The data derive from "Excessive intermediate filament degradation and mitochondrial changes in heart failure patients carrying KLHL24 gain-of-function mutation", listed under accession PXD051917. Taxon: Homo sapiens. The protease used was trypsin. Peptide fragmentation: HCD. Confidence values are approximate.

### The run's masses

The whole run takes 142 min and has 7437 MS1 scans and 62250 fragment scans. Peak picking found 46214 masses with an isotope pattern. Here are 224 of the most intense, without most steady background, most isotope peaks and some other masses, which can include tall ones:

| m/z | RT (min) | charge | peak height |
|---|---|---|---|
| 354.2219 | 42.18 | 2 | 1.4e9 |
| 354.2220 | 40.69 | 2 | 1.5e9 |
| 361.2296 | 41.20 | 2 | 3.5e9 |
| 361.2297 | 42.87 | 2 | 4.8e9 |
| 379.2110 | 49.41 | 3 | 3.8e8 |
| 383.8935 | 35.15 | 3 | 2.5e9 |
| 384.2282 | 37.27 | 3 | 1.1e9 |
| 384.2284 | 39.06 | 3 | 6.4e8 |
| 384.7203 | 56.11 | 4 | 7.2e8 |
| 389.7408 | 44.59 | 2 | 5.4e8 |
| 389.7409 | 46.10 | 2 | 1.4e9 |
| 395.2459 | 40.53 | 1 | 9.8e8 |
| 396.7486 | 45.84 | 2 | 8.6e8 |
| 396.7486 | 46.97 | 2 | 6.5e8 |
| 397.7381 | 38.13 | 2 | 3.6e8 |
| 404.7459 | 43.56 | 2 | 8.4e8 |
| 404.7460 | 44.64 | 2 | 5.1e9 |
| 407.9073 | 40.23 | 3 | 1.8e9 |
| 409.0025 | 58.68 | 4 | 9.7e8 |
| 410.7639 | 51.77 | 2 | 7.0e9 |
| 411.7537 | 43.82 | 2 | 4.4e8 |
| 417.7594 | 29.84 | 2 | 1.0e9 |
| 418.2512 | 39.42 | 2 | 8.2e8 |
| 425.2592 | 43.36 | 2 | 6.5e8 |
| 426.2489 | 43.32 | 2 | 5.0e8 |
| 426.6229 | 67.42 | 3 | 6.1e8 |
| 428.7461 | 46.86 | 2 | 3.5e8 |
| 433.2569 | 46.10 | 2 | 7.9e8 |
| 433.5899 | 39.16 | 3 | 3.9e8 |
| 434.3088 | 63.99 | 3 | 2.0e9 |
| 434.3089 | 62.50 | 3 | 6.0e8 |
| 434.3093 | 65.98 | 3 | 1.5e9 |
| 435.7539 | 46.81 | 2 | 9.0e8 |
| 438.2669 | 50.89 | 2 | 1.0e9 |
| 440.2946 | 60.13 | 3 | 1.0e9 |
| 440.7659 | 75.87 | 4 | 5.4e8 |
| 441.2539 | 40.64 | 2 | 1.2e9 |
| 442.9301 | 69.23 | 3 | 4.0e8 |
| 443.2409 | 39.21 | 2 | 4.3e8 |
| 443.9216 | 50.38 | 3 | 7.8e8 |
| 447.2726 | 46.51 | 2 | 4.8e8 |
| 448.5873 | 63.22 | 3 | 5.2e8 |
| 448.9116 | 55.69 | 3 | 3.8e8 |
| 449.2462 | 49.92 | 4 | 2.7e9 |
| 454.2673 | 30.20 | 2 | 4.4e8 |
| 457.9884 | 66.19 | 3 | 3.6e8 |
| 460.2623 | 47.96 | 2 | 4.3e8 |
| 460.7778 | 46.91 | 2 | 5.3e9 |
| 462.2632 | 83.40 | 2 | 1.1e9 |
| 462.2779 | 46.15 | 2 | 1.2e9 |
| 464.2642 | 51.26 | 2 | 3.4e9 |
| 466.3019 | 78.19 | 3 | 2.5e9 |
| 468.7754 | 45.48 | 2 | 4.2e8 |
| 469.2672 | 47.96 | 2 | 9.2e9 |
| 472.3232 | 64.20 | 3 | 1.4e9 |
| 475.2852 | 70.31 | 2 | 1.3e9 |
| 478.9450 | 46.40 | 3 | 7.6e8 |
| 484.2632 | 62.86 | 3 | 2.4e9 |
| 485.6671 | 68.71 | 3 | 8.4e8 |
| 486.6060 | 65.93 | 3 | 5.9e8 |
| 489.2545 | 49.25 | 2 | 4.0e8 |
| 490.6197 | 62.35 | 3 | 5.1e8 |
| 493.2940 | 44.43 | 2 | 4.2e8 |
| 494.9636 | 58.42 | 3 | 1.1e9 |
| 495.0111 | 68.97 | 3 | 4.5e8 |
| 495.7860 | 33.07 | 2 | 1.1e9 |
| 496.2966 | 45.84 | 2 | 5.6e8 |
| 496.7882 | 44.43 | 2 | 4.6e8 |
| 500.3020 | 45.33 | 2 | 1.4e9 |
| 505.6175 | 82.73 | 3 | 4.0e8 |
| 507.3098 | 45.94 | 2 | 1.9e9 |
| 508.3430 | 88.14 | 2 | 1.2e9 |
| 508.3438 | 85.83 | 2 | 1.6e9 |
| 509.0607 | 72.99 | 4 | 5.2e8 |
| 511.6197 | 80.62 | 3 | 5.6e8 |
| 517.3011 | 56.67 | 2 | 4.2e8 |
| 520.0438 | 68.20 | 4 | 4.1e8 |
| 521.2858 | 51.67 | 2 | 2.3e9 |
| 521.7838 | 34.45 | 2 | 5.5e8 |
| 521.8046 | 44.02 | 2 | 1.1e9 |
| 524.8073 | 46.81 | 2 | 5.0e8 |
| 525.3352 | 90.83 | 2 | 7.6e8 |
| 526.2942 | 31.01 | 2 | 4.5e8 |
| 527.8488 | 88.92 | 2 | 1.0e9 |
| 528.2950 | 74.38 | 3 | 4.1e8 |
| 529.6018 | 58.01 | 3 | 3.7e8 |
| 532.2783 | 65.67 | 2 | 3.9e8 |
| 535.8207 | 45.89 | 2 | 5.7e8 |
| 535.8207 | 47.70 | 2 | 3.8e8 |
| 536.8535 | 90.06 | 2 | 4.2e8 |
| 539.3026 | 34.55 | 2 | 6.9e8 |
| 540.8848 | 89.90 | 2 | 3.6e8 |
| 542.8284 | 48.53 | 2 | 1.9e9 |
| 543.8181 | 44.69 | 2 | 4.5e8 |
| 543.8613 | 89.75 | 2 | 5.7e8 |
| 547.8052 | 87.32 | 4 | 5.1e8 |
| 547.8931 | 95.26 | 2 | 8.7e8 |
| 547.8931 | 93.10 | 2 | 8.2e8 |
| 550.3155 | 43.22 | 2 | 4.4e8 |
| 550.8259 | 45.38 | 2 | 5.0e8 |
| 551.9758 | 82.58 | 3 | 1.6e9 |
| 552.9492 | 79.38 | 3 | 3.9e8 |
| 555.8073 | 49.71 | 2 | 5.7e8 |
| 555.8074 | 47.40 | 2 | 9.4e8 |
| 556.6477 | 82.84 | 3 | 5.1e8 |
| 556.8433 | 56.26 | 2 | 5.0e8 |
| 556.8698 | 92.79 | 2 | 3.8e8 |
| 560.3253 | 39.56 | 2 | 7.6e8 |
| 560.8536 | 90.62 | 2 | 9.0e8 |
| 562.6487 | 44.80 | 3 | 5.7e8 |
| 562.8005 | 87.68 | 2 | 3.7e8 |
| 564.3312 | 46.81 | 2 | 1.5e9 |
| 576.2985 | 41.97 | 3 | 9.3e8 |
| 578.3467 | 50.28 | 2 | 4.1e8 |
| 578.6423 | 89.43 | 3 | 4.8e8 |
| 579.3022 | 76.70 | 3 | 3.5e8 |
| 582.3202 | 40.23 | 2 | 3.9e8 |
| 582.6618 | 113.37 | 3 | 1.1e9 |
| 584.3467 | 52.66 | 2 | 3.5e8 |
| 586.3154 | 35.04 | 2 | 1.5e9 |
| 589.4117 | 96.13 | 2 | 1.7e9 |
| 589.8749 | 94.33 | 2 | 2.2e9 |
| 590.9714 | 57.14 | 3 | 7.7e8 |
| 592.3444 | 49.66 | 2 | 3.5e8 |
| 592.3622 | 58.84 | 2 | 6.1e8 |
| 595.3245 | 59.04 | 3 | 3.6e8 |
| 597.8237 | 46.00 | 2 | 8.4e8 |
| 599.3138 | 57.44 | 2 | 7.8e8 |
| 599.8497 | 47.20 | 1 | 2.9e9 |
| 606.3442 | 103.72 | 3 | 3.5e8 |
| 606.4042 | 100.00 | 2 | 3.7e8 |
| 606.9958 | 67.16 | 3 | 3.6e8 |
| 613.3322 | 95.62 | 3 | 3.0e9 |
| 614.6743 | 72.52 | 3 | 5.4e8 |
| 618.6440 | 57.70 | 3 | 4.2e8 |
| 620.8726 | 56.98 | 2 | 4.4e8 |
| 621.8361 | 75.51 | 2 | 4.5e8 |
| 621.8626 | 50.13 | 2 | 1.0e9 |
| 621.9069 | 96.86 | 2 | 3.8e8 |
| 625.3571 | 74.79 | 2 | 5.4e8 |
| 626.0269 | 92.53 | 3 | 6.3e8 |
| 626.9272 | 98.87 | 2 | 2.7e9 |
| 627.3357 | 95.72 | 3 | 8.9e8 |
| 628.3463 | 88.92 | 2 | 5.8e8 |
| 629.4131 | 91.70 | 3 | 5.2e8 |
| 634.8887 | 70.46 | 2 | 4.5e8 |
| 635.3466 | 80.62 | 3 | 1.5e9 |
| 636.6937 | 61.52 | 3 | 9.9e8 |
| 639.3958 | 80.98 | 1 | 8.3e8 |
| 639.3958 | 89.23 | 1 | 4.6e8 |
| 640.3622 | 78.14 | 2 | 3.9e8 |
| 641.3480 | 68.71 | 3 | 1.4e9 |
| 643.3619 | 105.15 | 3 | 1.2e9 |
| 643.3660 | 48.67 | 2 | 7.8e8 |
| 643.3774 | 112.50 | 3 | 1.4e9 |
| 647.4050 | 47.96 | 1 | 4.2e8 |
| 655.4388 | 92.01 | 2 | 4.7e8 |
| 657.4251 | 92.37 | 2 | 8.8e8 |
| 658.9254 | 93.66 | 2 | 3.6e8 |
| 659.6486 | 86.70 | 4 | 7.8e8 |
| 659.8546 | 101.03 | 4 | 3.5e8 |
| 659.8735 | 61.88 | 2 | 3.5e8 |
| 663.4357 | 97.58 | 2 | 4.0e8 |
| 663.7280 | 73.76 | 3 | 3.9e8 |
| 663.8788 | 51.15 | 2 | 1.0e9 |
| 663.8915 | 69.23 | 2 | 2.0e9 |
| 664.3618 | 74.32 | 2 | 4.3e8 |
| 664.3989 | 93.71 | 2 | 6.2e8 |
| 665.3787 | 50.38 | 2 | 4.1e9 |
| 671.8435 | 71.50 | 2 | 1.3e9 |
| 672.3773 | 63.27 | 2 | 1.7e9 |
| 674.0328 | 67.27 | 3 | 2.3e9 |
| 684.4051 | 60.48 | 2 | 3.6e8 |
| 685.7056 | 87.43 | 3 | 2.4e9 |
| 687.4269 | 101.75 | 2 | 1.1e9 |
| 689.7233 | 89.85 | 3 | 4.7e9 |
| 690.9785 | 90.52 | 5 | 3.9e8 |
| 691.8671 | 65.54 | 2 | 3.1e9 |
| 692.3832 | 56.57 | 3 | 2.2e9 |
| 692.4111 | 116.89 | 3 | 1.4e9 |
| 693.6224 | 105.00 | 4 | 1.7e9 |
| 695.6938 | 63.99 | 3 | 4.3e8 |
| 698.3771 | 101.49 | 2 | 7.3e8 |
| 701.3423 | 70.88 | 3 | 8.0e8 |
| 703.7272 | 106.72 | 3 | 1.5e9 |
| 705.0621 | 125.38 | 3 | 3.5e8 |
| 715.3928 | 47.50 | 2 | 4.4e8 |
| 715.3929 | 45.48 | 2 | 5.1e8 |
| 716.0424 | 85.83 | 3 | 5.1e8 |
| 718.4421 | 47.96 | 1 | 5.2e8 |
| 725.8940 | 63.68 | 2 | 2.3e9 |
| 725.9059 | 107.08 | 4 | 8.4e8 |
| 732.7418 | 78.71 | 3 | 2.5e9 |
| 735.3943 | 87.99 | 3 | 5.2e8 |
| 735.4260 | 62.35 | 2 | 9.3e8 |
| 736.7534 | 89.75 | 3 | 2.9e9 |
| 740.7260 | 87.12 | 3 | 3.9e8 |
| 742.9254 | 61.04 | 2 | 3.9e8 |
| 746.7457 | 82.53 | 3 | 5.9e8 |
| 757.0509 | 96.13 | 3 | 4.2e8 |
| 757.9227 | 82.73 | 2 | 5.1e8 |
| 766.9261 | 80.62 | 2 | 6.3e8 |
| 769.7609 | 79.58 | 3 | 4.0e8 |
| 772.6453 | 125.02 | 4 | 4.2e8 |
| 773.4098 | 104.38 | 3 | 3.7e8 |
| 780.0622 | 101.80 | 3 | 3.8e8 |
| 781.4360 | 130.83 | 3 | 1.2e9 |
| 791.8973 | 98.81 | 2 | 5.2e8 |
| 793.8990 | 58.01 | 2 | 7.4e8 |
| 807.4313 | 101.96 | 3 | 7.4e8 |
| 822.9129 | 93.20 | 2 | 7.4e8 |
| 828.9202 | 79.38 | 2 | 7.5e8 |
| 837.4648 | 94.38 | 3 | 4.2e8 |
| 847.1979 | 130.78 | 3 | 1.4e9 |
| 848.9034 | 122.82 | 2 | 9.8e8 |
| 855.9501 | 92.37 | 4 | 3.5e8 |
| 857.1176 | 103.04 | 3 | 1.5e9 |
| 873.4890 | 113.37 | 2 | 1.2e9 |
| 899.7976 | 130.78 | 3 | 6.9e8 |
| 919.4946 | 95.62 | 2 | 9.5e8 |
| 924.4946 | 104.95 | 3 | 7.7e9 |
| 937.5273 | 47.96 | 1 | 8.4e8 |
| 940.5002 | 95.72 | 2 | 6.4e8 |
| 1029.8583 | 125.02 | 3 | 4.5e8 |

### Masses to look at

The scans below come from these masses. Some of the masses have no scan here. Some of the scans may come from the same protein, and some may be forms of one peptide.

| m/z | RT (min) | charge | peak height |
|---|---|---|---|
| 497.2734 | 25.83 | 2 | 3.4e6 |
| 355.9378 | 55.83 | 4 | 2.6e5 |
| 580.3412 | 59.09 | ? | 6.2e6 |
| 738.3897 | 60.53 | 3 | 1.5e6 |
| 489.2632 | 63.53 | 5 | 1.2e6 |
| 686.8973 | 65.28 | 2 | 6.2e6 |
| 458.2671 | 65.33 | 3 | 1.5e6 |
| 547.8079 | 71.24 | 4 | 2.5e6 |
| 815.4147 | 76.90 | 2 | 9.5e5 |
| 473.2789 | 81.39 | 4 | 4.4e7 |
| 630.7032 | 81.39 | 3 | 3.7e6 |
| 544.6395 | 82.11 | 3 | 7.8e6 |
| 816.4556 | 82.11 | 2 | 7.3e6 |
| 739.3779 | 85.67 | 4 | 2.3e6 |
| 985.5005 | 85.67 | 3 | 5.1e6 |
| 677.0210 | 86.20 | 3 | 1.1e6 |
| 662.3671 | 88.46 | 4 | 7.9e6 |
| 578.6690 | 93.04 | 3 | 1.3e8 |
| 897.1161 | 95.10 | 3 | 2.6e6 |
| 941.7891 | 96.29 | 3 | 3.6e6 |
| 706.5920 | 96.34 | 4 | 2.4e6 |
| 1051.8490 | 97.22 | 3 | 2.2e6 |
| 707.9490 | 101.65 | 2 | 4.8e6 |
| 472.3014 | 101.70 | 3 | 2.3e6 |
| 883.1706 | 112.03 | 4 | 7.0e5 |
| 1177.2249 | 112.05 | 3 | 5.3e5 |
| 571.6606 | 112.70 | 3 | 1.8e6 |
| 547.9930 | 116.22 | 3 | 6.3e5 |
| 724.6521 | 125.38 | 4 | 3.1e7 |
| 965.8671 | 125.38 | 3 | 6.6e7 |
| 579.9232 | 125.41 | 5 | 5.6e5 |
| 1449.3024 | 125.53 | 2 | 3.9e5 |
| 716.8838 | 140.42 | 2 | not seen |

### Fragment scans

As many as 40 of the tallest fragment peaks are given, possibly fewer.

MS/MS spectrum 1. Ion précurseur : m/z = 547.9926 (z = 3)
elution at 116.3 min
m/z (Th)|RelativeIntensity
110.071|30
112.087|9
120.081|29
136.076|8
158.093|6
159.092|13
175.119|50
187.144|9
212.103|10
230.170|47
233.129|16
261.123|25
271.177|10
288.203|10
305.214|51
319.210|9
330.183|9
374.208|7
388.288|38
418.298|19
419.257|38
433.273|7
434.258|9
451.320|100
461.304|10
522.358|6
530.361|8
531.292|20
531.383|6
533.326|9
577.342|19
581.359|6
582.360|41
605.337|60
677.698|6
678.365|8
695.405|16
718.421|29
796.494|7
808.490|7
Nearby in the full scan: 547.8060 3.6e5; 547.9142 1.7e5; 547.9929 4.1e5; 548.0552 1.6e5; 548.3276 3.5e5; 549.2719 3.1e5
Identified fragments: 451.320 (y1); 605.337 (b2); 305.214 (intact tag); 582.360 (y2); 419.257 (b1); 718.421 (b3); 577.342 (a2); 159.092 (W immonium); 796.494 (y4)
Candidate sequences:
- [TMTpro]-NWIQTIMK[TMTpro], almost certain, 99%
Protein: Myosin phosphatase Rho-interacting protein (MPRIP, Q6WCQ1)

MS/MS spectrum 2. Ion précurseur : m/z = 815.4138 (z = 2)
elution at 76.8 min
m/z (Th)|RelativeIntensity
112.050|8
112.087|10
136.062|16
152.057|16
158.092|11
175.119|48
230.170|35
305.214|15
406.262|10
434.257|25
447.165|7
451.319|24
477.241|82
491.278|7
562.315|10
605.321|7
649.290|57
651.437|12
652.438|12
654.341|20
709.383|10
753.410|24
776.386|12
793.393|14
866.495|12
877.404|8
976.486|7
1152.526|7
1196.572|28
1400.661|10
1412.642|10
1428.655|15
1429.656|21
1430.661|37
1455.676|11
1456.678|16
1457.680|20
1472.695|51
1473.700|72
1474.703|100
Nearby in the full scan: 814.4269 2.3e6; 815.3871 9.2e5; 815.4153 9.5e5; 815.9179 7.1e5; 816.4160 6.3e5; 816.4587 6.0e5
Identified fragments: 175.119 (y1); 1196.572 (y10); 434.257 (b1); 753.410 (b4); 654.341 (b3); 305.214 (intact tag); 866.495 (b5); 158.092 (y1-NH3); 112.087 (R-NH3 immonium); 406.262 (a1); 976.486 (y8); 447.165 (y3-NH3); 491.278 (b2)
Candidate sequences:
- [TMTpro]-EGYVLQATC[Carbamidomethyl]ER, almost certain, 99%
Protein: Myosin phosphatase Rho-interacting protein (MPRIP, Q6WCQ1)

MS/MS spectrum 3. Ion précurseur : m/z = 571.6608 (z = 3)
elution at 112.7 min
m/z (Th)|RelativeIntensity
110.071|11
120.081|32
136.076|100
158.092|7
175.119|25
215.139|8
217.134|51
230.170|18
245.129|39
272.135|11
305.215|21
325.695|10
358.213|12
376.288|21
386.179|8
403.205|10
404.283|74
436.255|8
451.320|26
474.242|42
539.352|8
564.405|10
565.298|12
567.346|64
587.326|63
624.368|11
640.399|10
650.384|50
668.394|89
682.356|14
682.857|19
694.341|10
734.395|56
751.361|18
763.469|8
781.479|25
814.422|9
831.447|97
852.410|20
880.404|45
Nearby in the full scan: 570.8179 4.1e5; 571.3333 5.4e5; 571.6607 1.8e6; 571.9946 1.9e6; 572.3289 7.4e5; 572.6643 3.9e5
Identified fragments: 136.076 (Y immonium); 831.447 (y7); 668.394 (b3); 404.283 (b1); 567.346 (b2); 587.326 (y5); 734.395 (y6); 217.134 (internal PF-CO); 650.384 (b3-H2O); 474.242 (y4); 245.129 (internal PF); 120.081 (F immonium); 175.119 (y1); 781.479 (b4); 305.215 (intact tag); 376.288 (a1); 358.213 (internal PFL); 272.135 (y2-NH3); 640.399 (a3); 403.205 (y3); 814.422 (y7-NH3); 539.352 (a2); 763.469 (b4-H2O); 386.179 (y3-NH3); 215.139 (internal TL); 158.092 (y1-NH3)
Candidate sequences:
- [TMTpro]-VYTLTPFLANNR, almost certain, 99%
Protein: Beta-arrestin-1 (ARRB1, P49407)

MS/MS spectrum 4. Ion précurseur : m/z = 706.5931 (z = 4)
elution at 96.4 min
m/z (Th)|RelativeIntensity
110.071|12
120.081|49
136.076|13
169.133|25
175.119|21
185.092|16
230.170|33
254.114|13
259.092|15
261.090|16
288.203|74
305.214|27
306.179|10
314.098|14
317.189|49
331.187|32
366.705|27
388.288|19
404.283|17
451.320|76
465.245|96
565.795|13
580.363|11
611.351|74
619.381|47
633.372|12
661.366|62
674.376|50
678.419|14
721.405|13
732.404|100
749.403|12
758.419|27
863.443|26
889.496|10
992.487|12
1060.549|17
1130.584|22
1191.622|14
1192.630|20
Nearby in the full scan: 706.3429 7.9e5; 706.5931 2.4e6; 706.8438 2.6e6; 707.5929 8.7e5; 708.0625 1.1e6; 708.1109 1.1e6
Identified fragments: 732.404 (b4); 465.245 (b1); 451.320 (y1); 611.351 (y2); 661.366 (b3); 120.081 (F immonium); 758.419 (y3); 305.214 (intact tag); 863.443 (b5); 1130.584 (y7); 261.090 (internal ME); 185.092 (internal PS); 259.092 (internal EE); 565.795 (y7^2); 992.487 (b6); 633.372 (a3); 306.179 (y2^2)
Candidate sequences:
- [TMTpro]-C[Carbamidomethyl]PVAMEEADDTVAPSSTFC[Carbamidomethyl]K[TMTpro], highly likely, 90%
Protein: Beta-arrestin-1 (ARRB1, P49407)

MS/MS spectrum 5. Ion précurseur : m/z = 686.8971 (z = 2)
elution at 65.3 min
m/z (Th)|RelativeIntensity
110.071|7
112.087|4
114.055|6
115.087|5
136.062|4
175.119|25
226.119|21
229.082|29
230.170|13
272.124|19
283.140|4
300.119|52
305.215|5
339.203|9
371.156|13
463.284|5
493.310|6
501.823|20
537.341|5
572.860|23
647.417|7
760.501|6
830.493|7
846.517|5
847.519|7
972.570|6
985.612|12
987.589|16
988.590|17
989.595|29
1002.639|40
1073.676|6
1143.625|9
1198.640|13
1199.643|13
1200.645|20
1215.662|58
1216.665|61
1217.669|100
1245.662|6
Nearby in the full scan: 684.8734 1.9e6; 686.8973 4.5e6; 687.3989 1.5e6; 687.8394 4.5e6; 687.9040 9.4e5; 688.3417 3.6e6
Identified fragments: 300.119 (b3); 1002.639 (y6); 229.082 (b2); 175.119 (y1); 572.860 (y8^2); 501.823 (y6^2); 272.124 (a3); 371.156 (b4); 985.612 (y6-NH3); 339.203 (internal PQL); 647.417 (y3-NH3); 493.310 (y6-NH3^2); 114.055 (b1); 760.501 (y4-NH3); 1073.676 (y7); 537.341 (y7^2); 305.215 (intact tag); 112.087 (R-NH3 immonium)
Candidate sequences:
- [Acetyl]-ADAAPQLGK[TMTpro]R, almost certain, 99%
Protein: m7GpppX diphosphatase (DCPS, Q96C86)

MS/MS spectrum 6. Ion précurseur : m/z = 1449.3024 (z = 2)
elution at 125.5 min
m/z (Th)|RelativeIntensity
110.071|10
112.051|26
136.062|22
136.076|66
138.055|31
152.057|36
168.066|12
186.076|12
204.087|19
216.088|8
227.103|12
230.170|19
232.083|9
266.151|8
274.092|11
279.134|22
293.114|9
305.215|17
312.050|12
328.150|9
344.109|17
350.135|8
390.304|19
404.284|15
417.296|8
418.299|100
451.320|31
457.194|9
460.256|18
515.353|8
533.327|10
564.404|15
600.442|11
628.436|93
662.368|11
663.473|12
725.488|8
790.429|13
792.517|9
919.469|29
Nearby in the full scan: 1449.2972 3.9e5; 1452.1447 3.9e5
Identified fragments: 451.320 (y1); 919.469 (b5); 305.215 (intact tag); 404.284 (b1); 564.404 (y2); 790.429 (b4); 663.473 (y3); 662.368 (b3); 533.327 (b2); 792.517 (y4)
Candidate sequences:
- [TMTpro]-VEEQEPELTSTPNFVVEVIK[TMTpro] via the M+2 peak, highly likely, 90%
Protein: Complement component 1 Q subcomponent-binding protein, mitochondrial (C1QBP, Q07021)

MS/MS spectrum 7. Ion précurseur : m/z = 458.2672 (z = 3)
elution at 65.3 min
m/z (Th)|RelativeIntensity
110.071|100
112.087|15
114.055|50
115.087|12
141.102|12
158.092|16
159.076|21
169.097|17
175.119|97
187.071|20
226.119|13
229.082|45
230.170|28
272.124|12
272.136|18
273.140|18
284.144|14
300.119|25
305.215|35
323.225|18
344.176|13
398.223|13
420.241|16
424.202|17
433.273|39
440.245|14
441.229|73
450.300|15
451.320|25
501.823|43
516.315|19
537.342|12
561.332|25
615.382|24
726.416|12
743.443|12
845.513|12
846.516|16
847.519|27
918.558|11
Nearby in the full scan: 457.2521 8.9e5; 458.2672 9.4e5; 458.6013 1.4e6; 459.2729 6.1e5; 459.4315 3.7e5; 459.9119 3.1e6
Same neutral mass as scan 5, in a different charge state and at about the same time. Shared peaks include that scan's b1, b2, b3, y1, y6^2 and y7^2.
Identified fragments: 175.119 (y1); 114.055 (b1); 229.082 (b2); 501.823 (y6^2); 305.215 (intact tag); 300.119 (b3); 158.092 (y1-NH3); 112.087 (R-NH3 immonium); 272.124 (a3); 537.342 (y7^2)
Candidate sequences:
- [Acetyl]-ADAAPQLGK[TMTpro]R, almost certain, 99%
Protein: m7GpppX diphosphatase (DCPS, Q96C86)

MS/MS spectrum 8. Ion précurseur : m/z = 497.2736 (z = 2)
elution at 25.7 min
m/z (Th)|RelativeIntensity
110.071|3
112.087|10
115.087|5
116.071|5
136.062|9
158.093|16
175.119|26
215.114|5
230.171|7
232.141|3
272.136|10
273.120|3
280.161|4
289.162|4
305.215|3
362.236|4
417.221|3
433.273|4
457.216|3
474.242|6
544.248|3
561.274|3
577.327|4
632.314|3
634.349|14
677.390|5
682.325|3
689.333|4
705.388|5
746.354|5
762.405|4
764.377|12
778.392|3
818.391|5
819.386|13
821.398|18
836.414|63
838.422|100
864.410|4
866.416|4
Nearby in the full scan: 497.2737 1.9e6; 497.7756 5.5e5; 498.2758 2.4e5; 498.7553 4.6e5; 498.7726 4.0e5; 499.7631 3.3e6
Identified fragments: 175.119 (y1); 158.093 (y1-NH3); 634.349 (b5); 272.136 (y3-NH3); 112.087 (R-NH3 immonium); 474.242 (y6); 215.114 (y2-NH3); 677.390 (a6); 705.388 (b6); 289.162 (y3); 762.405 (b7); 577.327 (b4); 433.273 (b2); 362.236 (b1); 457.216 (y6-NH3); 561.274 (y7); 305.215 (intact tag); 273.120 (internal ASGG); 232.141 (y2); 417.221 (y5); 632.314 (y8); 544.248 (y7-NH3)
Candidate sequences:
- [TMTpro]-GASGGAGGR, almost certain, 99%
Protein: TSC22 domain family protein 4 (TSC22D4, Q9Y3Q8)

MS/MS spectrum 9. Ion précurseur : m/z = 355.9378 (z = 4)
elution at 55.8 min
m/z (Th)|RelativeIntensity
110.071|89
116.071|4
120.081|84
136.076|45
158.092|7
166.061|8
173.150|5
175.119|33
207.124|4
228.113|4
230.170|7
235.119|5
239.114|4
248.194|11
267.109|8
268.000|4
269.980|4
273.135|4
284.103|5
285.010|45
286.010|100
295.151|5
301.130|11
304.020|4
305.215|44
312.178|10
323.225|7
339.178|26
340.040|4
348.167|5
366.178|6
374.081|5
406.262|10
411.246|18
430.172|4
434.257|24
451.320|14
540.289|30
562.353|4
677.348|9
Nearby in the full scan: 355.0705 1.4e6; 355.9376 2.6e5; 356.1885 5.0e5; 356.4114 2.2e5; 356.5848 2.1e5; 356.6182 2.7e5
Identified fragments: 110.071 (H immonium); 120.081 (F immonium); 136.076 (Y immonium); 305.215 (intact tag); 175.119 (y1); 540.289 (y4); 339.178 (y5^2); 434.257 (b1); 411.246 (y3); 301.130 (internal YH); 312.178 (y2); 406.262 (a1); 677.348 (y5); 267.109 (internal HE); 158.092 (y1-NH3); 366.178 (internal HEV); 348.167 (internal HEV-H2O); 295.151 (y2-NH3); 273.135 (internal YH-CO); 239.114 (internal HE-CO); 430.172 (internal YHE)
Candidate sequences:
- [TMTpro]-EFYHEVHR, almost certain, 99%
Protein: Pre-mRNA-processing-splicing factor 8 (PRPF8, Q6P2Q9)

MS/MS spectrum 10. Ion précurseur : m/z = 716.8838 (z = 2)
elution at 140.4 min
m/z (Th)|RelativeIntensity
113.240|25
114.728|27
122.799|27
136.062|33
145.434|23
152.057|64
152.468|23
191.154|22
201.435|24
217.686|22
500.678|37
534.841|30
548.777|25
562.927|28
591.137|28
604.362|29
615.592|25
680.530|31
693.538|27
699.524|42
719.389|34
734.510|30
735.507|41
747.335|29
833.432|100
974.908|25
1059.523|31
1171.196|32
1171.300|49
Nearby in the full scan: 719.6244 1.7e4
Identified fragments: none made
Candidate sequences: not identified

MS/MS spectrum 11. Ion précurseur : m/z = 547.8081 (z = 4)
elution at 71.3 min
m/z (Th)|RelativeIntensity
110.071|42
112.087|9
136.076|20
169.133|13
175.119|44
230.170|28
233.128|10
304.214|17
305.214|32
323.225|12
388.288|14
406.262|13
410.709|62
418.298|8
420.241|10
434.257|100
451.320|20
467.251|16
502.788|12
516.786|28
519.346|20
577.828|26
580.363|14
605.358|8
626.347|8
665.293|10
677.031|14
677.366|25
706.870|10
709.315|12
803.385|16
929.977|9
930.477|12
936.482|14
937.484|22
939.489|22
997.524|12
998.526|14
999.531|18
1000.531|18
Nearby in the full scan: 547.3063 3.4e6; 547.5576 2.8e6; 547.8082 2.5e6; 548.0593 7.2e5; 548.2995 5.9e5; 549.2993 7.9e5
Identified fragments: 410.709 (b4^2); 175.119 (y1); 305.214 (intact tag); 516.786 (b6^2); 577.828 (y7^2); 136.076 (Y immonium); 304.214 (y2^2); 803.385 (b4-NH3); 467.251 (b5^2); 420.241 (b1); 112.087 (R-NH3 immonium)
Candidate sequences:
- [TMTpro]-DREDLVPYTGEK[TMTpro]R via the M+2 peak, almost certain, 99%
Protein: Tropomodulin-1 (TMOD1, P28289)

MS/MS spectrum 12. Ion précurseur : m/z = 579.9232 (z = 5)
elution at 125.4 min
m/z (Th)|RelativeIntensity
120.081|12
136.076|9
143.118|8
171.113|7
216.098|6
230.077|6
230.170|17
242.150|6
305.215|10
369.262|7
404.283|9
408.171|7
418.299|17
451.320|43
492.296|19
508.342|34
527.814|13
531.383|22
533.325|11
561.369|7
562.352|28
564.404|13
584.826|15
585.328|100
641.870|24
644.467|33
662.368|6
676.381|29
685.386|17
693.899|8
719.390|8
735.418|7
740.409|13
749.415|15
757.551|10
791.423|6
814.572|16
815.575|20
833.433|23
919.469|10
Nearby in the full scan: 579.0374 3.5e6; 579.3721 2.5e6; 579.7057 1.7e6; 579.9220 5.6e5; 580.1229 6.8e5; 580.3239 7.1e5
Identified fragments: 451.320 (y1); 564.404 (y2); 120.081 (F immonium); 533.325 (b2); 305.215 (intact tag); 919.469 (b5); 404.283 (b1); 662.368 (b3)
Candidate sequences:
- [TMTpro]-VEEQEPELTSTPNFVVEVIK[TMTpro], highly likely, 90%
Protein: Complement component 1 Q subcomponent-binding protein, mitochondrial (C1QBP, Q07021)

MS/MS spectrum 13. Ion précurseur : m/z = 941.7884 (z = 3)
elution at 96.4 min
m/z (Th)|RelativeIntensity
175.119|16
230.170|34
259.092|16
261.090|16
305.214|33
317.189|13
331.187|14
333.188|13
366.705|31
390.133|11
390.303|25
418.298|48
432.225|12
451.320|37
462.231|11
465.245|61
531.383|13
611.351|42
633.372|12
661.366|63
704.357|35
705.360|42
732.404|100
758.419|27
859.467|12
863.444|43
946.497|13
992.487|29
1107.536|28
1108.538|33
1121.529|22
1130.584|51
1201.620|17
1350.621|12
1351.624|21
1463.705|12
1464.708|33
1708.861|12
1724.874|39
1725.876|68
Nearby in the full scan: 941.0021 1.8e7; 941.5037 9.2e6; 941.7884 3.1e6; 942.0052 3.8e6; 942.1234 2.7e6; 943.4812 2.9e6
The same neutral mass as scan 4, at another charge and at about the same time. Recurring here: scan 4's b3, b4, b5, b6, y1, y2, y3 and y7.
Identified fragments: 732.404 (b4); 661.366 (b3); 465.245 (b1); 1130.584 (y7); 863.444 (b5); 611.351 (y2); 451.320 (y1); 305.214 (intact tag); 992.487 (b6); 758.419 (y3); 1121.529 (b7); 1201.620 (y8); 261.090 (internal ME); 259.092 (internal EE); 946.497 (y5); 633.372 (a3); 859.467 (y4); 390.133 (internal MEE)
Candidate sequences:
- [TMTpro]-C[Carbamidomethyl]PVAMEEADDTVAPSSTFC[Carbamidomethyl]K[TMTpro], almost certain, 99%
Protein: Beta-arrestin-1 (ARRB1, P49407)

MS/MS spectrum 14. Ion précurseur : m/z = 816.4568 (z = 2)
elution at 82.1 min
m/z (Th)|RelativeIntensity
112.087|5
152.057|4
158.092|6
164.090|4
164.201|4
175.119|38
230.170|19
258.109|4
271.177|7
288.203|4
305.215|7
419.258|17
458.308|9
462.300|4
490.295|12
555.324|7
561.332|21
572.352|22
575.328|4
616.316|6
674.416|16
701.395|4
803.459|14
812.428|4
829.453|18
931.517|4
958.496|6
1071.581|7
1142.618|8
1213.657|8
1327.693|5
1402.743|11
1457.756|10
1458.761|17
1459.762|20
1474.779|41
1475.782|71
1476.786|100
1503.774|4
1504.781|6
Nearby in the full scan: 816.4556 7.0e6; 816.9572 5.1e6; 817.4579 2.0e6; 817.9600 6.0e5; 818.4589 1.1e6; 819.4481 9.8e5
Identified fragments: 175.119 (y1); 572.352 (y5); 561.332 (b3); 829.453 (y7); 419.258 (b1); 674.416 (b4); 803.459 (b5); 490.295 (b2); 458.308 (y4); 1142.618 (y10); 1213.657 (y11); 271.177 (y2-NH3); 305.215 (intact tag); 555.324 (y5-NH3); 1071.581 (y9); 958.496 (y8); 158.092 (y1-NH3); 112.087 (R-NH3 immonium); 1327.693 (b10-NH3); 931.517 (b6); 462.300 (a2); 288.203 (y2); 701.395 (y6); 812.428 (y7-NH3); 258.109 (internal EQ)
Candidate sequences:
- [TMTpro]-NAALEQENGLLR, almost certain, 99%
Protein: TSC22 domain family protein 4 (TSC22D4, Q9Y3Q8)

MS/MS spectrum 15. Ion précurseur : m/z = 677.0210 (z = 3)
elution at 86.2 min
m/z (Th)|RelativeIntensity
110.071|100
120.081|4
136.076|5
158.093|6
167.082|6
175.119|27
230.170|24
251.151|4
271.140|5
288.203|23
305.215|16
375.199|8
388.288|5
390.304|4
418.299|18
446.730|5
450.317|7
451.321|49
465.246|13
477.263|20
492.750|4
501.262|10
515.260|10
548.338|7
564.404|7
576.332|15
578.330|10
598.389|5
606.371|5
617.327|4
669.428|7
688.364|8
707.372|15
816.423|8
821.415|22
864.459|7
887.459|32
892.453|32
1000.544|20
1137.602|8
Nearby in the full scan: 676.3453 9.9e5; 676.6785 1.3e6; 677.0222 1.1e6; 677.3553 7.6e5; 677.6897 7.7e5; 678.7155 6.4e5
Identified fragments: 110.071 (H immonium); 887.459 (y8); 892.453 (b5); 175.119 (y1); 821.415 (b4); 1000.544 (y9); 305.215 (intact tag); 707.372 (b3); 465.246 (b1); 578.330 (b2); 515.260 (b6^2); 375.199 (y3); 816.423 (y7); 688.364 (y6); 1137.602 (y10); 864.459 (a5); 158.093 (y1-NH3); 271.140 (internal AQA); 617.327 (y5); 251.151 (internal HL)
Candidate sequences:
- [TMTpro]-C[Carbamidomethyl]LENAHLAQALEAER, almost certain, 99%
Protein: Myosin phosphatase Rho-interacting protein (MPRIP, Q6WCQ1)

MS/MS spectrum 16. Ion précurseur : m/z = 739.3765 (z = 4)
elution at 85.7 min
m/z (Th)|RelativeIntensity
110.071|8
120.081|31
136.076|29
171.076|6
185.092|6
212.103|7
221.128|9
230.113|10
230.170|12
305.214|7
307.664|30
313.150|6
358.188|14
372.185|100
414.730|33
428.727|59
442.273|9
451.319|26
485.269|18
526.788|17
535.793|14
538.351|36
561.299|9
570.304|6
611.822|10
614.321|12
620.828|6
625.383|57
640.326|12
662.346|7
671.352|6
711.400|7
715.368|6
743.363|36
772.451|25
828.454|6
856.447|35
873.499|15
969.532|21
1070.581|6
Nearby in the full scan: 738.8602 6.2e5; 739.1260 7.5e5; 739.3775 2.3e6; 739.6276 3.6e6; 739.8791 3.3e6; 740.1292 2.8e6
Identified fragments: 372.185 (b4^2); 428.727 (b5^2); 625.383 (y3); 538.351 (y2); 743.363 (b4); 856.447 (b5); 120.081 (F immonium); 307.664 (b3^2); 136.076 (Y immonium); 451.319 (y1); 772.451 (y4); 969.532 (b6); 485.269 (b6^2); 526.788 (b7-H2O^2); 873.499 (y5); 535.793 (b7^2); 614.321 (b3); 230.113 (internal TQ); 442.273 (b1); 110.071 (H immonium); 305.214 (intact tag); 212.103 (internal TQ-H2O); 828.454 (a5); 570.304 (b8-H2O^2); 620.828 (b9-H2O^2); 671.352 (b10-H2O^2); 715.368 (a4); 1070.581 (b7)
Candidate sequences:
- [TMTpro]-HGDEIITSTTSNYETQTFSSK[TMTpro], almost certain, 99%
Protein: Pre-mRNA-processing-splicing factor 8 (PRPF8, Q6P2Q9)

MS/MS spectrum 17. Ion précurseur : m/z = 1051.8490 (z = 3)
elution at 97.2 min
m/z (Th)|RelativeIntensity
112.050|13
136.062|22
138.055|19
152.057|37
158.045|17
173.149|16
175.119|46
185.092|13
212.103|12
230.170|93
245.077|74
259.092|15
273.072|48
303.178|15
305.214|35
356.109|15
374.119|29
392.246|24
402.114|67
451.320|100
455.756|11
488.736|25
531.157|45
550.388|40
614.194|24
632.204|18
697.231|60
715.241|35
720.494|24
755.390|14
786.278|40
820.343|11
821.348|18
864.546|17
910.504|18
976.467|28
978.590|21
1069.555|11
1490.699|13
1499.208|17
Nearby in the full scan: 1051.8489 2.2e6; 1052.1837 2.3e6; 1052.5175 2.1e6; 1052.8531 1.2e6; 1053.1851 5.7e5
Identified fragments: none made
Candidate sequences: no peptide assigned

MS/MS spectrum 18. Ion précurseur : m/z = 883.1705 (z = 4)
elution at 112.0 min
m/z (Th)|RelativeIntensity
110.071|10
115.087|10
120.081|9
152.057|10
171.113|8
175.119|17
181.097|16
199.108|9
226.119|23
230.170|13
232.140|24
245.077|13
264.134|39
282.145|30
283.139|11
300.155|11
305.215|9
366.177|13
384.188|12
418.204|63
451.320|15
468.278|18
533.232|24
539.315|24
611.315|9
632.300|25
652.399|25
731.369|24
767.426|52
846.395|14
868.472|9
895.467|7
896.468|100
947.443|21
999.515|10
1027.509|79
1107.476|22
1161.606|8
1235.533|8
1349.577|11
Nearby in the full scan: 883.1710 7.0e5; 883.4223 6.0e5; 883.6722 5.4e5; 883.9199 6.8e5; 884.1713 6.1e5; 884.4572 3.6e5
Identified fragments: 896.468 (b5); 1027.509 (b6); 418.204 (y4); 767.426 (b4); 652.399 (b3); 632.300 (y6); 533.232 (y5); 539.315 (b2); 232.140 (y2); 731.369 (y7); 226.119 (internal PQ); 1107.476 (y10); 947.443 (y9); 468.278 (b1); 175.119 (y1); 181.097 (y3^2); 846.395 (y8); 245.077 (internal DE); 384.188 (internal PQGT); 300.155 (internal ALD); 283.139 (internal PQG); 1349.577 (y12); 999.515 (a6); 611.315 (internal PQGTIN); 305.215 (intact tag); 868.472 (a5); 199.108 (internal PT); 171.113 (internal PT-CO); 1235.533 (y11)
Candidate sequences:
- [TMTpro]-YALDEMPTTLPQGTINMNQC[Carbamidomethyl]TDVVDGEGR, almost certain, 99%
Protein: Myosin phosphatase Rho-interacting protein (MPRIP, Q6WCQ1)

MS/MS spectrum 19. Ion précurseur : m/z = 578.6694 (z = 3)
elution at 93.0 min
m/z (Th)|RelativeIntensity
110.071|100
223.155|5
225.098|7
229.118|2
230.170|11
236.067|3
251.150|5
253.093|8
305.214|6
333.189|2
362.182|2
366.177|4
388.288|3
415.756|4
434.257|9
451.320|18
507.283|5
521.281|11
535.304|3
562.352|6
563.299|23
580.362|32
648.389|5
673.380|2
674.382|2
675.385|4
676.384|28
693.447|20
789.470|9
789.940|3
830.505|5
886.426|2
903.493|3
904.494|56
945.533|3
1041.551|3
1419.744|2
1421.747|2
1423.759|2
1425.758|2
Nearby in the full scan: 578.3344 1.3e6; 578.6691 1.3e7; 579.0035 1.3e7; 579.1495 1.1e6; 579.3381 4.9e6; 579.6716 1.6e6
Identified fragments: 110.071 (H immonium); 904.494 (b5); 580.362 (y2); 676.384 (b3); 563.299 (b2); 693.447 (y3); 451.320 (y1); 521.281 (b6^2); 789.470 (b4); 434.257 (b1); 253.093 (internal DH); 225.098 (internal DH-CO); 562.352 (y2-H2O); 305.214 (intact tag); 223.155 (internal HL-CO); 648.389 (a3); 251.150 (internal HL); 830.505 (y4); 415.756 (y4^2); 366.177 (internal LDH); 945.533 (y5); 1041.551 (b6); 535.304 (a2); 229.118 (internal LD)
Candidate sequences:
- [TMTpro]-EELLDHLEK[TMTpro], almost certain, 99%
Protein: Tropomodulin-1 (TMOD1, P28289)

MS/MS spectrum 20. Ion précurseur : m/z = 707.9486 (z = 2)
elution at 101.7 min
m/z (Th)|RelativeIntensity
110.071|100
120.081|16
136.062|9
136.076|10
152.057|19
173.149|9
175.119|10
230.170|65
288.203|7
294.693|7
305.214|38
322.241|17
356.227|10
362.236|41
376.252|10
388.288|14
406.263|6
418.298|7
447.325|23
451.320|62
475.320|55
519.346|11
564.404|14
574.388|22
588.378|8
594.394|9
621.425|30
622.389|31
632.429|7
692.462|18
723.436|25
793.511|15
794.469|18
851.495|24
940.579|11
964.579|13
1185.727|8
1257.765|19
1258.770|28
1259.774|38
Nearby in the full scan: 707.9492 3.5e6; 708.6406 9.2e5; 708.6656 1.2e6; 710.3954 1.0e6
Identified fragments: 451.320 (y1); 475.320 (b2); 362.236 (b1); 305.214 (intact tag); 622.389 (b3); 621.425 (y3); 723.436 (b4); 851.495 (b6); 447.325 (a2); 794.469 (b5); 692.462 (y4); 120.081 (F immonium); 793.511 (y5); 564.404 (y2); 964.579 (b7); 940.579 (y6); 594.394 (a3)
Candidate sequences:
- [TMTpro]-GIFTAGLK[TMTpro], almost certain, 99%
Protein: Isoform 3 of Phosphatidate cytidylyltransferase, mitochondrial (TAMM41, Q96BW9-3)

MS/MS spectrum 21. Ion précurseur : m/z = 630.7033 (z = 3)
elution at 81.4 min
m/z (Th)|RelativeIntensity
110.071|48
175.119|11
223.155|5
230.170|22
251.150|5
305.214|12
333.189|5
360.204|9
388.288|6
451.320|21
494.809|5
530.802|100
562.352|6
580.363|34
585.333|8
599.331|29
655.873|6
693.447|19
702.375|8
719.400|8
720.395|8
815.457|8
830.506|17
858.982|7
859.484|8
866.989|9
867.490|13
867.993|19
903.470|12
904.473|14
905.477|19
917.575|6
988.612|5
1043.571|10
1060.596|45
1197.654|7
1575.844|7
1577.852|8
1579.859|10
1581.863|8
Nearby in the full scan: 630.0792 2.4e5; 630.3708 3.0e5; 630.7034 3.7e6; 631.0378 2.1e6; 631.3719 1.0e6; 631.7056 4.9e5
Relative to scan 19, the neutral mass is about 156.10 Da heavier. The peaks in common include that scan's y1, y2, y3 and y4. Shifted by that mass, divided by the ion's charge: scan 19's b2 to 719.400 (b3 here), b5 to 1060.596 (b6 here), b6 to 1197.654 (b7 here), b6^2 to 599.331 (b7^2 here).
Identified fragments: 530.802 (b6^2); 110.071 (H immonium); 1060.596 (b6); 580.363 (y2); 599.331 (b7^2); 451.320 (y1); 693.447 (y3); 830.506 (y4); 305.214 (intact tag); 1043.571 (b6-NH3); 360.204 (b3^2); 720.395 (b9^2); 702.375 (b3-NH3); 719.400 (b3); 815.457 (b4-NH3); 1197.654 (b7); 562.352 (y2-H2O); 655.873 (b8^2); 251.150 (internal HL); 223.155 (internal HL-CO)
Candidate sequences:
- [TMTpro]-REELLDHLEK[TMTpro], almost certain, 99%
Protein: Tropomodulin-1 (TMOD1, P28289)

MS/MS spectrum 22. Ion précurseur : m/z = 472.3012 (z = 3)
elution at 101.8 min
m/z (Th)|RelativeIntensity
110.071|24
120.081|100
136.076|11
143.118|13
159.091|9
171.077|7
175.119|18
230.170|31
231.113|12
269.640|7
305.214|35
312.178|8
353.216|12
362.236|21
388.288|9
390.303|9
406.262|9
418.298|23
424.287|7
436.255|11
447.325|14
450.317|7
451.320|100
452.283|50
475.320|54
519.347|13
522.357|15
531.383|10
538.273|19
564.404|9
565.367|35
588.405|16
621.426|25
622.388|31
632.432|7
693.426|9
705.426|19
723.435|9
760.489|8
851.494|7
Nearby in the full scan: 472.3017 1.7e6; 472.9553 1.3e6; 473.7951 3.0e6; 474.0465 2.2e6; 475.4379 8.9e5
The same neutral mass as scan 20, in a different charge state and at about the same time. Shared peaks include scan 20's b1, b2, b3, b4, b6, y1, y2 and y3.
Identified fragments: 451.320 (y1); 120.081 (F immonium); 475.320 (b2); 305.214 (intact tag); 622.388 (b3); 621.426 (y3); 362.236 (b1); 705.426 (b4-H2O); 447.325 (a2); 723.435 (b4); 564.404 (y2); 851.494 (b6)
Candidate sequences:
- [TMTpro]-GIFTAGLK[TMTpro], almost certain, 99%
Protein: Isoform 3 of Phosphatidate cytidylyltransferase, mitochondrial (TAMM41, Q96BW9-3)

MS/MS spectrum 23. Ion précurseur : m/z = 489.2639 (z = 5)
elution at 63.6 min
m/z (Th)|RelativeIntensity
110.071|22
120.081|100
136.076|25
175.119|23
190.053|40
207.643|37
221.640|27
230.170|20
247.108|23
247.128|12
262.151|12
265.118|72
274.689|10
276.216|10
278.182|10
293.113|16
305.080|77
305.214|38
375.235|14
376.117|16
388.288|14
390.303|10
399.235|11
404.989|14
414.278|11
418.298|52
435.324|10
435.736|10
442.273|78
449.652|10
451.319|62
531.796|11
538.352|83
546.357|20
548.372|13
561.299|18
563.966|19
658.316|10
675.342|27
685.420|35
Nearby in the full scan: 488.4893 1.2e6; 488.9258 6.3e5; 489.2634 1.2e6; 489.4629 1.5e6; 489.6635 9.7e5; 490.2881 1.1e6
Identified fragments: none made
Candidate sequences: not identified

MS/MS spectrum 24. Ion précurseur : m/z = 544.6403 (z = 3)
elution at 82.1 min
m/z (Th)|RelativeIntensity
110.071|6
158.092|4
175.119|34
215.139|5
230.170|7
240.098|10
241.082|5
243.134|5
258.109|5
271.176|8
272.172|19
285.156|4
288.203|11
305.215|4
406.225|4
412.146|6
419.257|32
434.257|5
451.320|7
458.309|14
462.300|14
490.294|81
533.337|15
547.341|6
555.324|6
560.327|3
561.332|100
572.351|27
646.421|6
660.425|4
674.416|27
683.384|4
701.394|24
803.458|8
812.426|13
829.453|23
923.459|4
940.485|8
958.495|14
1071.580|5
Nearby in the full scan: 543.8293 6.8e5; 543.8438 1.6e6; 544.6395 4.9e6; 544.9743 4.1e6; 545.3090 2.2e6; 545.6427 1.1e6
Same neutral mass as scan 14, at another charge and at about the same time. Shared peaks include that scan's y1, y2, y4, y5, y6, y7, y8 and y9.
Identified fragments: 561.332 (b3); 490.294 (b2); 175.119 (y1); 419.257 (b1); 572.351 (y5); 674.416 (b4); 701.394 (y6); 829.453 (y7); 533.337 (a3); 958.495 (y8); 458.309 (y4); 462.300 (a2); 812.426 (y7-NH3); 288.203 (y2); 240.098 (internal EQ-H2O); 803.458 (b5); 940.485 (y8-H2O); 271.176 (y2-NH3); 555.324 (y5-NH3); 646.421 (a4); 215.139 (internal LE-CO); 243.134 (internal LE); 1071.580 (y9); 258.109 (internal EQ); 406.225 (y7-H2O^2); 305.215 (intact tag); 683.384 (y6-H2O); 158.092 (y1-NH3); 285.156 (internal NGL)
Candidate sequences:
- [TMTpro]-NAALEQENGLLR, almost certain, 99%
Protein: TSC22 domain family protein 4 (TSC22D4, Q9Y3Q8)

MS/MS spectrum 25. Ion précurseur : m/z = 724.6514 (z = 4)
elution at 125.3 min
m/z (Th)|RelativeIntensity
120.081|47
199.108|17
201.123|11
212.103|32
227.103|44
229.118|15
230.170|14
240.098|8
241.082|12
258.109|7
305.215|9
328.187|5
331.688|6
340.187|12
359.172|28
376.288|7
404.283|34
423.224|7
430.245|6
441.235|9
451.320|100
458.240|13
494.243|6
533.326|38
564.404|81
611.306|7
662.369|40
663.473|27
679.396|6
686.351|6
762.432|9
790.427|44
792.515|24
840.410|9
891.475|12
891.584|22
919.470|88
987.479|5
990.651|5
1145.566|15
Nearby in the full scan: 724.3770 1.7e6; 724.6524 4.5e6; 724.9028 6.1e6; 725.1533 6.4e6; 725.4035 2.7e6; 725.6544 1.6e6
The same neutral mass as scan 12, in a different charge state and at about the same time. Shared peaks include scan 12's b1, b2, b3, b5, y1 and y2.
Identified fragments: 451.320 (y1); 919.470 (b5); 564.404 (y2); 120.081 (F immonium); 790.427 (b4); 227.103 (internal EP); 662.369 (b3); 533.326 (b2); 404.283 (b1); 212.103 (internal PN); 359.172 (internal PNF); 663.473 (y3); 792.515 (y4); 891.584 (y5); 199.108 (internal TP); 229.118 (internal VE); 1145.566 (b7); 458.240 (internal PNFV); 340.187 (internal PEL); 891.475 (a5); 201.123 (internal VE-CO); 762.432 (a4); 305.215 (intact tag); 441.235 (internal PELT); 240.098 (internal EQ-H2O); 258.109 (internal EQ); 376.288 (a1); 686.351 (internal PNFVVE); 328.187 (internal VVE); 990.651 (y6)
Candidate sequences:
- [TMTpro]-VEEQEPELTSTPNFVVEVIK[TMTpro], almost certain, 99%
Protein: Complement component 1 Q subcomponent-binding protein, mitochondrial (C1QBP, Q07021)

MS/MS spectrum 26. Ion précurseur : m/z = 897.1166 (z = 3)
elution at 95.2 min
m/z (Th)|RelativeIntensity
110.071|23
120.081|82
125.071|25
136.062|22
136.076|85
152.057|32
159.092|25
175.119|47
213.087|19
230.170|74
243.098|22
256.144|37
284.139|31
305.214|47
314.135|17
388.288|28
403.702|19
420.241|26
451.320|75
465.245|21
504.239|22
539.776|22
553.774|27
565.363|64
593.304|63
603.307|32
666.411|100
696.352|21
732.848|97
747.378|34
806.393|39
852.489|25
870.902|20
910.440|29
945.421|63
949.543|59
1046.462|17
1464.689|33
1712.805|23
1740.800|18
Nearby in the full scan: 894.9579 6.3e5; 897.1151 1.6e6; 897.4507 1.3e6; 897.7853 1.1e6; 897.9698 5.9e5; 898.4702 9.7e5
Identified fragments: 666.411 (y3); 732.848 (b11^2); 120.081 (F immonium); 451.320 (y1); 565.363 (y2); 949.543 (y5); 305.214 (intact tag); 806.393 (b4); 256.144 (internal PW-CO); 1464.689 (b11); 603.307 (b8^2); 284.139 (internal PW); 553.774 (b7^2); 420.241 (b1); 159.092 (W immonium); 852.489 (y4); 1712.805 (a13); 504.239 (b6^2); 870.902 (b13^2); 403.702 (b4^2); 1740.800 (b13)
Candidate sequences:
- [TMTpro]-DRDDNSVVGSDFEPWTNK[TMTpro], almost certain, 99%
Protein: VPS35 endosomal protein-sorting factor-like (VPS35L, Q7Z3J2)

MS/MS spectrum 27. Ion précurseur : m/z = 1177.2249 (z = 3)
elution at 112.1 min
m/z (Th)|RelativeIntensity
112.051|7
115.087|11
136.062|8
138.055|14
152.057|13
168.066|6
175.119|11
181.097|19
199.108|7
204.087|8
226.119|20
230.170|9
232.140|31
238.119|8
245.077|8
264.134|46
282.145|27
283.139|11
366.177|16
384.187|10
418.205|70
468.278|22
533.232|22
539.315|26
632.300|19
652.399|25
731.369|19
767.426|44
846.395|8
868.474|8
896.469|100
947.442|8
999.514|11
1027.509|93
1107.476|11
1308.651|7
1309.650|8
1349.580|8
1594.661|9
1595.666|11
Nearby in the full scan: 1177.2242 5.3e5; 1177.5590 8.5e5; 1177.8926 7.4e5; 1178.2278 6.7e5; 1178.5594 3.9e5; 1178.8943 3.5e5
Same neutral mass as scan 18, at another charge and at about the same time. The peaks in common include scan 18's y4, y5, y6, y7, y8, y9, y10 and y12.
Identified fragments: 896.469 (b5); 1027.509 (b6); 418.205 (y4); 767.426 (b4); 232.140 (y2); 539.315 (b2); 652.399 (b3); 468.278 (b1); 533.232 (y5); 226.119 (internal PQ); 632.300 (y6); 731.369 (y7); 181.097 (y3^2); 999.514 (a6); 1107.476 (y10); 175.119 (y1); 283.139 (internal PQG); 1595.666 (y14 M+1); 384.187 (internal PQGT); 1594.661 (y14); 868.474 (a5); 1349.580 (y12); 846.395 (y8); 947.442 (y9); 1309.650 (b9-H2O M+1); 245.077 (internal DE); 1308.651 (b9-H2O); 199.108 (internal PT)
Candidate sequences:
- [TMTpro]-YALDEMPTTLPQGTINMNQC[Carbamidomethyl]TDVVDGEGR, almost certain, 99%
Protein: Myosin phosphatase Rho-interacting protein (MPRIP, Q6WCQ1)

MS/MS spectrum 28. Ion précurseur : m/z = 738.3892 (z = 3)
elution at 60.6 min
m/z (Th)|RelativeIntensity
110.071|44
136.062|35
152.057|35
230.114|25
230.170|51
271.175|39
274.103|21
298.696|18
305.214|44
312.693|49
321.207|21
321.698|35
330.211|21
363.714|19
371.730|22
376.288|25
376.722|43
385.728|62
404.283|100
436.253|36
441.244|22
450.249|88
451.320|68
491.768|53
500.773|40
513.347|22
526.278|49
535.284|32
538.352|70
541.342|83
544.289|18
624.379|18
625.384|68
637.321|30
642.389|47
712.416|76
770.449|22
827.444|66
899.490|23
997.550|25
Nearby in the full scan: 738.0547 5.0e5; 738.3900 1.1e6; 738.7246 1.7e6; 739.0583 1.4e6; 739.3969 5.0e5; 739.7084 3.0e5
Identified fragments: 404.283 (b1); 450.249 (b5^2); 541.342 (b2); 712.416 (y4); 538.352 (y2); 451.320 (y1); 625.384 (y3); 827.444 (y5); 385.728 (b4^2); 491.768 (b6-H2O^2); 312.693 (b3-H2O^2); 642.389 (b3); 110.071 (H immonium); 305.214 (intact tag); 376.722 (b4-H2O^2); 500.773 (b6^2); 271.175 (b2^2); 321.698 (b3^2); 535.284 (b7-H2O^2); 637.321 (b9^2); 376.288 (a1); 230.114 (internal TQ); 997.550 (y7); 899.490 (b5); 513.347 (a2); 770.449 (b4); 441.244 (b5-H2O^2); 274.103 (internal SEG); 624.379 (b3-H2O); 544.289 (b7^2)
Candidate sequences:
- [TMTpro]-VHTQETSEGLDSSSK[TMTpro], almost certain, 99%
Protein: Glutathione S-transferase C-terminal domain-containing protein (GSTCD, Q8NEC7)

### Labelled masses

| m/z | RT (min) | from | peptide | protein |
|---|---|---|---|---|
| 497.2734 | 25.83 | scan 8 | [TMTpro]-GASGGAGGR | TSC22D4 |
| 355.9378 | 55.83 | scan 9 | [TMTpro]-EFYHEVHR | PRPF8 |
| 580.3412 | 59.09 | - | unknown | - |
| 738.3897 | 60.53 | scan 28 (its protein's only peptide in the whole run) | [TMTpro]-VHTQETSEGLDSSSK[TMTpro] | GSTCD (rests on one peptide) |
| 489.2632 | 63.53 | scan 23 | unknown | - |
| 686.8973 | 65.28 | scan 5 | [Acetyl]-ADAAPQLGK[TMTpro]R | DCPS |
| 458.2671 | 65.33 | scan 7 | [Acetyl]-ADAAPQLGK[TMTpro]R | DCPS |
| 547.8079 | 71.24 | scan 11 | [TMTpro]-DREDLVPYTGEK[TMTpro]R via the M+2 peak | TMOD1 |
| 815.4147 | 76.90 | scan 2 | [TMTpro]-EGYVLQATC[Carbamidomethyl]ER | MPRIP |
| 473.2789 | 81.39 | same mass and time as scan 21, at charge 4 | [TMTpro]-REELLDHLEK[TMTpro] | TMOD1 |
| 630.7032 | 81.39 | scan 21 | [TMTpro]-REELLDHLEK[TMTpro] | TMOD1 |
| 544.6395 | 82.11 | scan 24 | [TMTpro]-NAALEQENGLLR | TSC22D4 |
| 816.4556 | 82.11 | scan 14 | [TMTpro]-NAALEQENGLLR | TSC22D4 |
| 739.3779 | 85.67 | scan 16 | [TMTpro]-HGDEIITSTTSNYETQTFSSK[TMTpro] | PRPF8 |
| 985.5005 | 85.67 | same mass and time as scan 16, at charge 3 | [TMTpro]-HGDEIITSTTSNYETQTFSSK[TMTpro] | PRPF8 |
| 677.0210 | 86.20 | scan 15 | [TMTpro]-C[Carbamidomethyl]LENAHLAQALEAER | MPRIP |
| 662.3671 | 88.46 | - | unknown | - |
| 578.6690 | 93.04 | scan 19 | [TMTpro]-EELLDHLEK[TMTpro] | TMOD1 |
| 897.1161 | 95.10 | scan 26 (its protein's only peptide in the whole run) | [TMTpro]-DRDDNSVVGSDFEPWTNK[TMTpro] | VPS35L (rests on one peptide) |
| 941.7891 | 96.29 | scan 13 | [TMTpro]-C[Carbamidomethyl]PVAMEEADDTVAPSSTFC[Carbamidomethyl]K[TMTpro] | ARRB1 |
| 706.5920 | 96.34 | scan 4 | [TMTpro]-C[Carbamidomethyl]PVAMEEADDTVAPSSTFC[Carbamidomethyl]K[TMTpro] | ARRB1 |
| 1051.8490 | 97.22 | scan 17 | unknown | - |
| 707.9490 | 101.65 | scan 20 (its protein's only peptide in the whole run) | [TMTpro]-GIFTAGLK[TMTpro] | TAMM41 (rests on one peptide) |
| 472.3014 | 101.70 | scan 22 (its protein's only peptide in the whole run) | [TMTpro]-GIFTAGLK[TMTpro] | TAMM41 (rests on one peptide) |
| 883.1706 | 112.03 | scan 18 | [TMTpro]-YALDEMPTTLPQGTINMNQC[Carbamidomethyl]TDVVDGEGR | MPRIP |
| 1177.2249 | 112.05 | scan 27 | [TMTpro]-YALDEMPTTLPQGTINMNQC[Carbamidomethyl]TDVVDGEGR | MPRIP |
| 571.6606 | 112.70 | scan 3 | [TMTpro]-VYTLTPFLANNR | ARRB1 |
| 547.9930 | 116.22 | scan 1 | [TMTpro]-NWIQTIMK[TMTpro] | MPRIP |
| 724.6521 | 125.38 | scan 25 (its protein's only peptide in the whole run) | [TMTpro]-VEEQEPELTSTPNFVVEVIK[TMTpro] | C1QBP (rests on one peptide) |
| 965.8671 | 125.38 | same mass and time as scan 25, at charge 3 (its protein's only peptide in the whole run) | [TMTpro]-VEEQEPELTSTPNFVVEVIK[TMTpro] | C1QBP (rests on one peptide) |
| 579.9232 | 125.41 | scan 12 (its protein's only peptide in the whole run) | [TMTpro]-VEEQEPELTSTPNFVVEVIK[TMTpro] | C1QBP (rests on one peptide) |
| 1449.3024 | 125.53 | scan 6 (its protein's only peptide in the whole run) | [TMTpro]-VEEQEPELTSTPNFVVEVIK[TMTpro] via the M+2 peak | C1QBP (rests on one peptide) |
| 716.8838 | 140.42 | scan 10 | unknown | - |

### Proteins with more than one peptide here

- Scans 1, 2, 15, 18 and 27: 4 peptides of Myosin phosphatase Rho-interacting protein (MPRIP, Q6WCQ1). These scans cover residues 84-112, 473-480, 716-726 and 831-845 of its 1025 residues.
- Scans 3, 4 and 13: 2 peptides of Beta-arrestin-1 (ARRB1, P49407). These scans cover residues 251-282 of its 418 residues.
- Scans 8, 14 and 24: 2 peptides of TSC22 domain family protein 4 (TSC22D4, Q9Y3Q8). These scans cover residues 114-122 and 355-366 of its 395 residues.
- Scans 9 and 16: 2 peptides of Pre-mRNA-processing-splicing factor 8 (PRPF8, Q6P2Q9). These scans cover residues 2050-2070 and 2303-2310 of its 2335 residues.
- Scans 11, 19 and 21: 3 peptides of Tropomodulin-1 (TMOD1, P28289). These scans cover residues 64-73 and 80-92 of its 359 residues.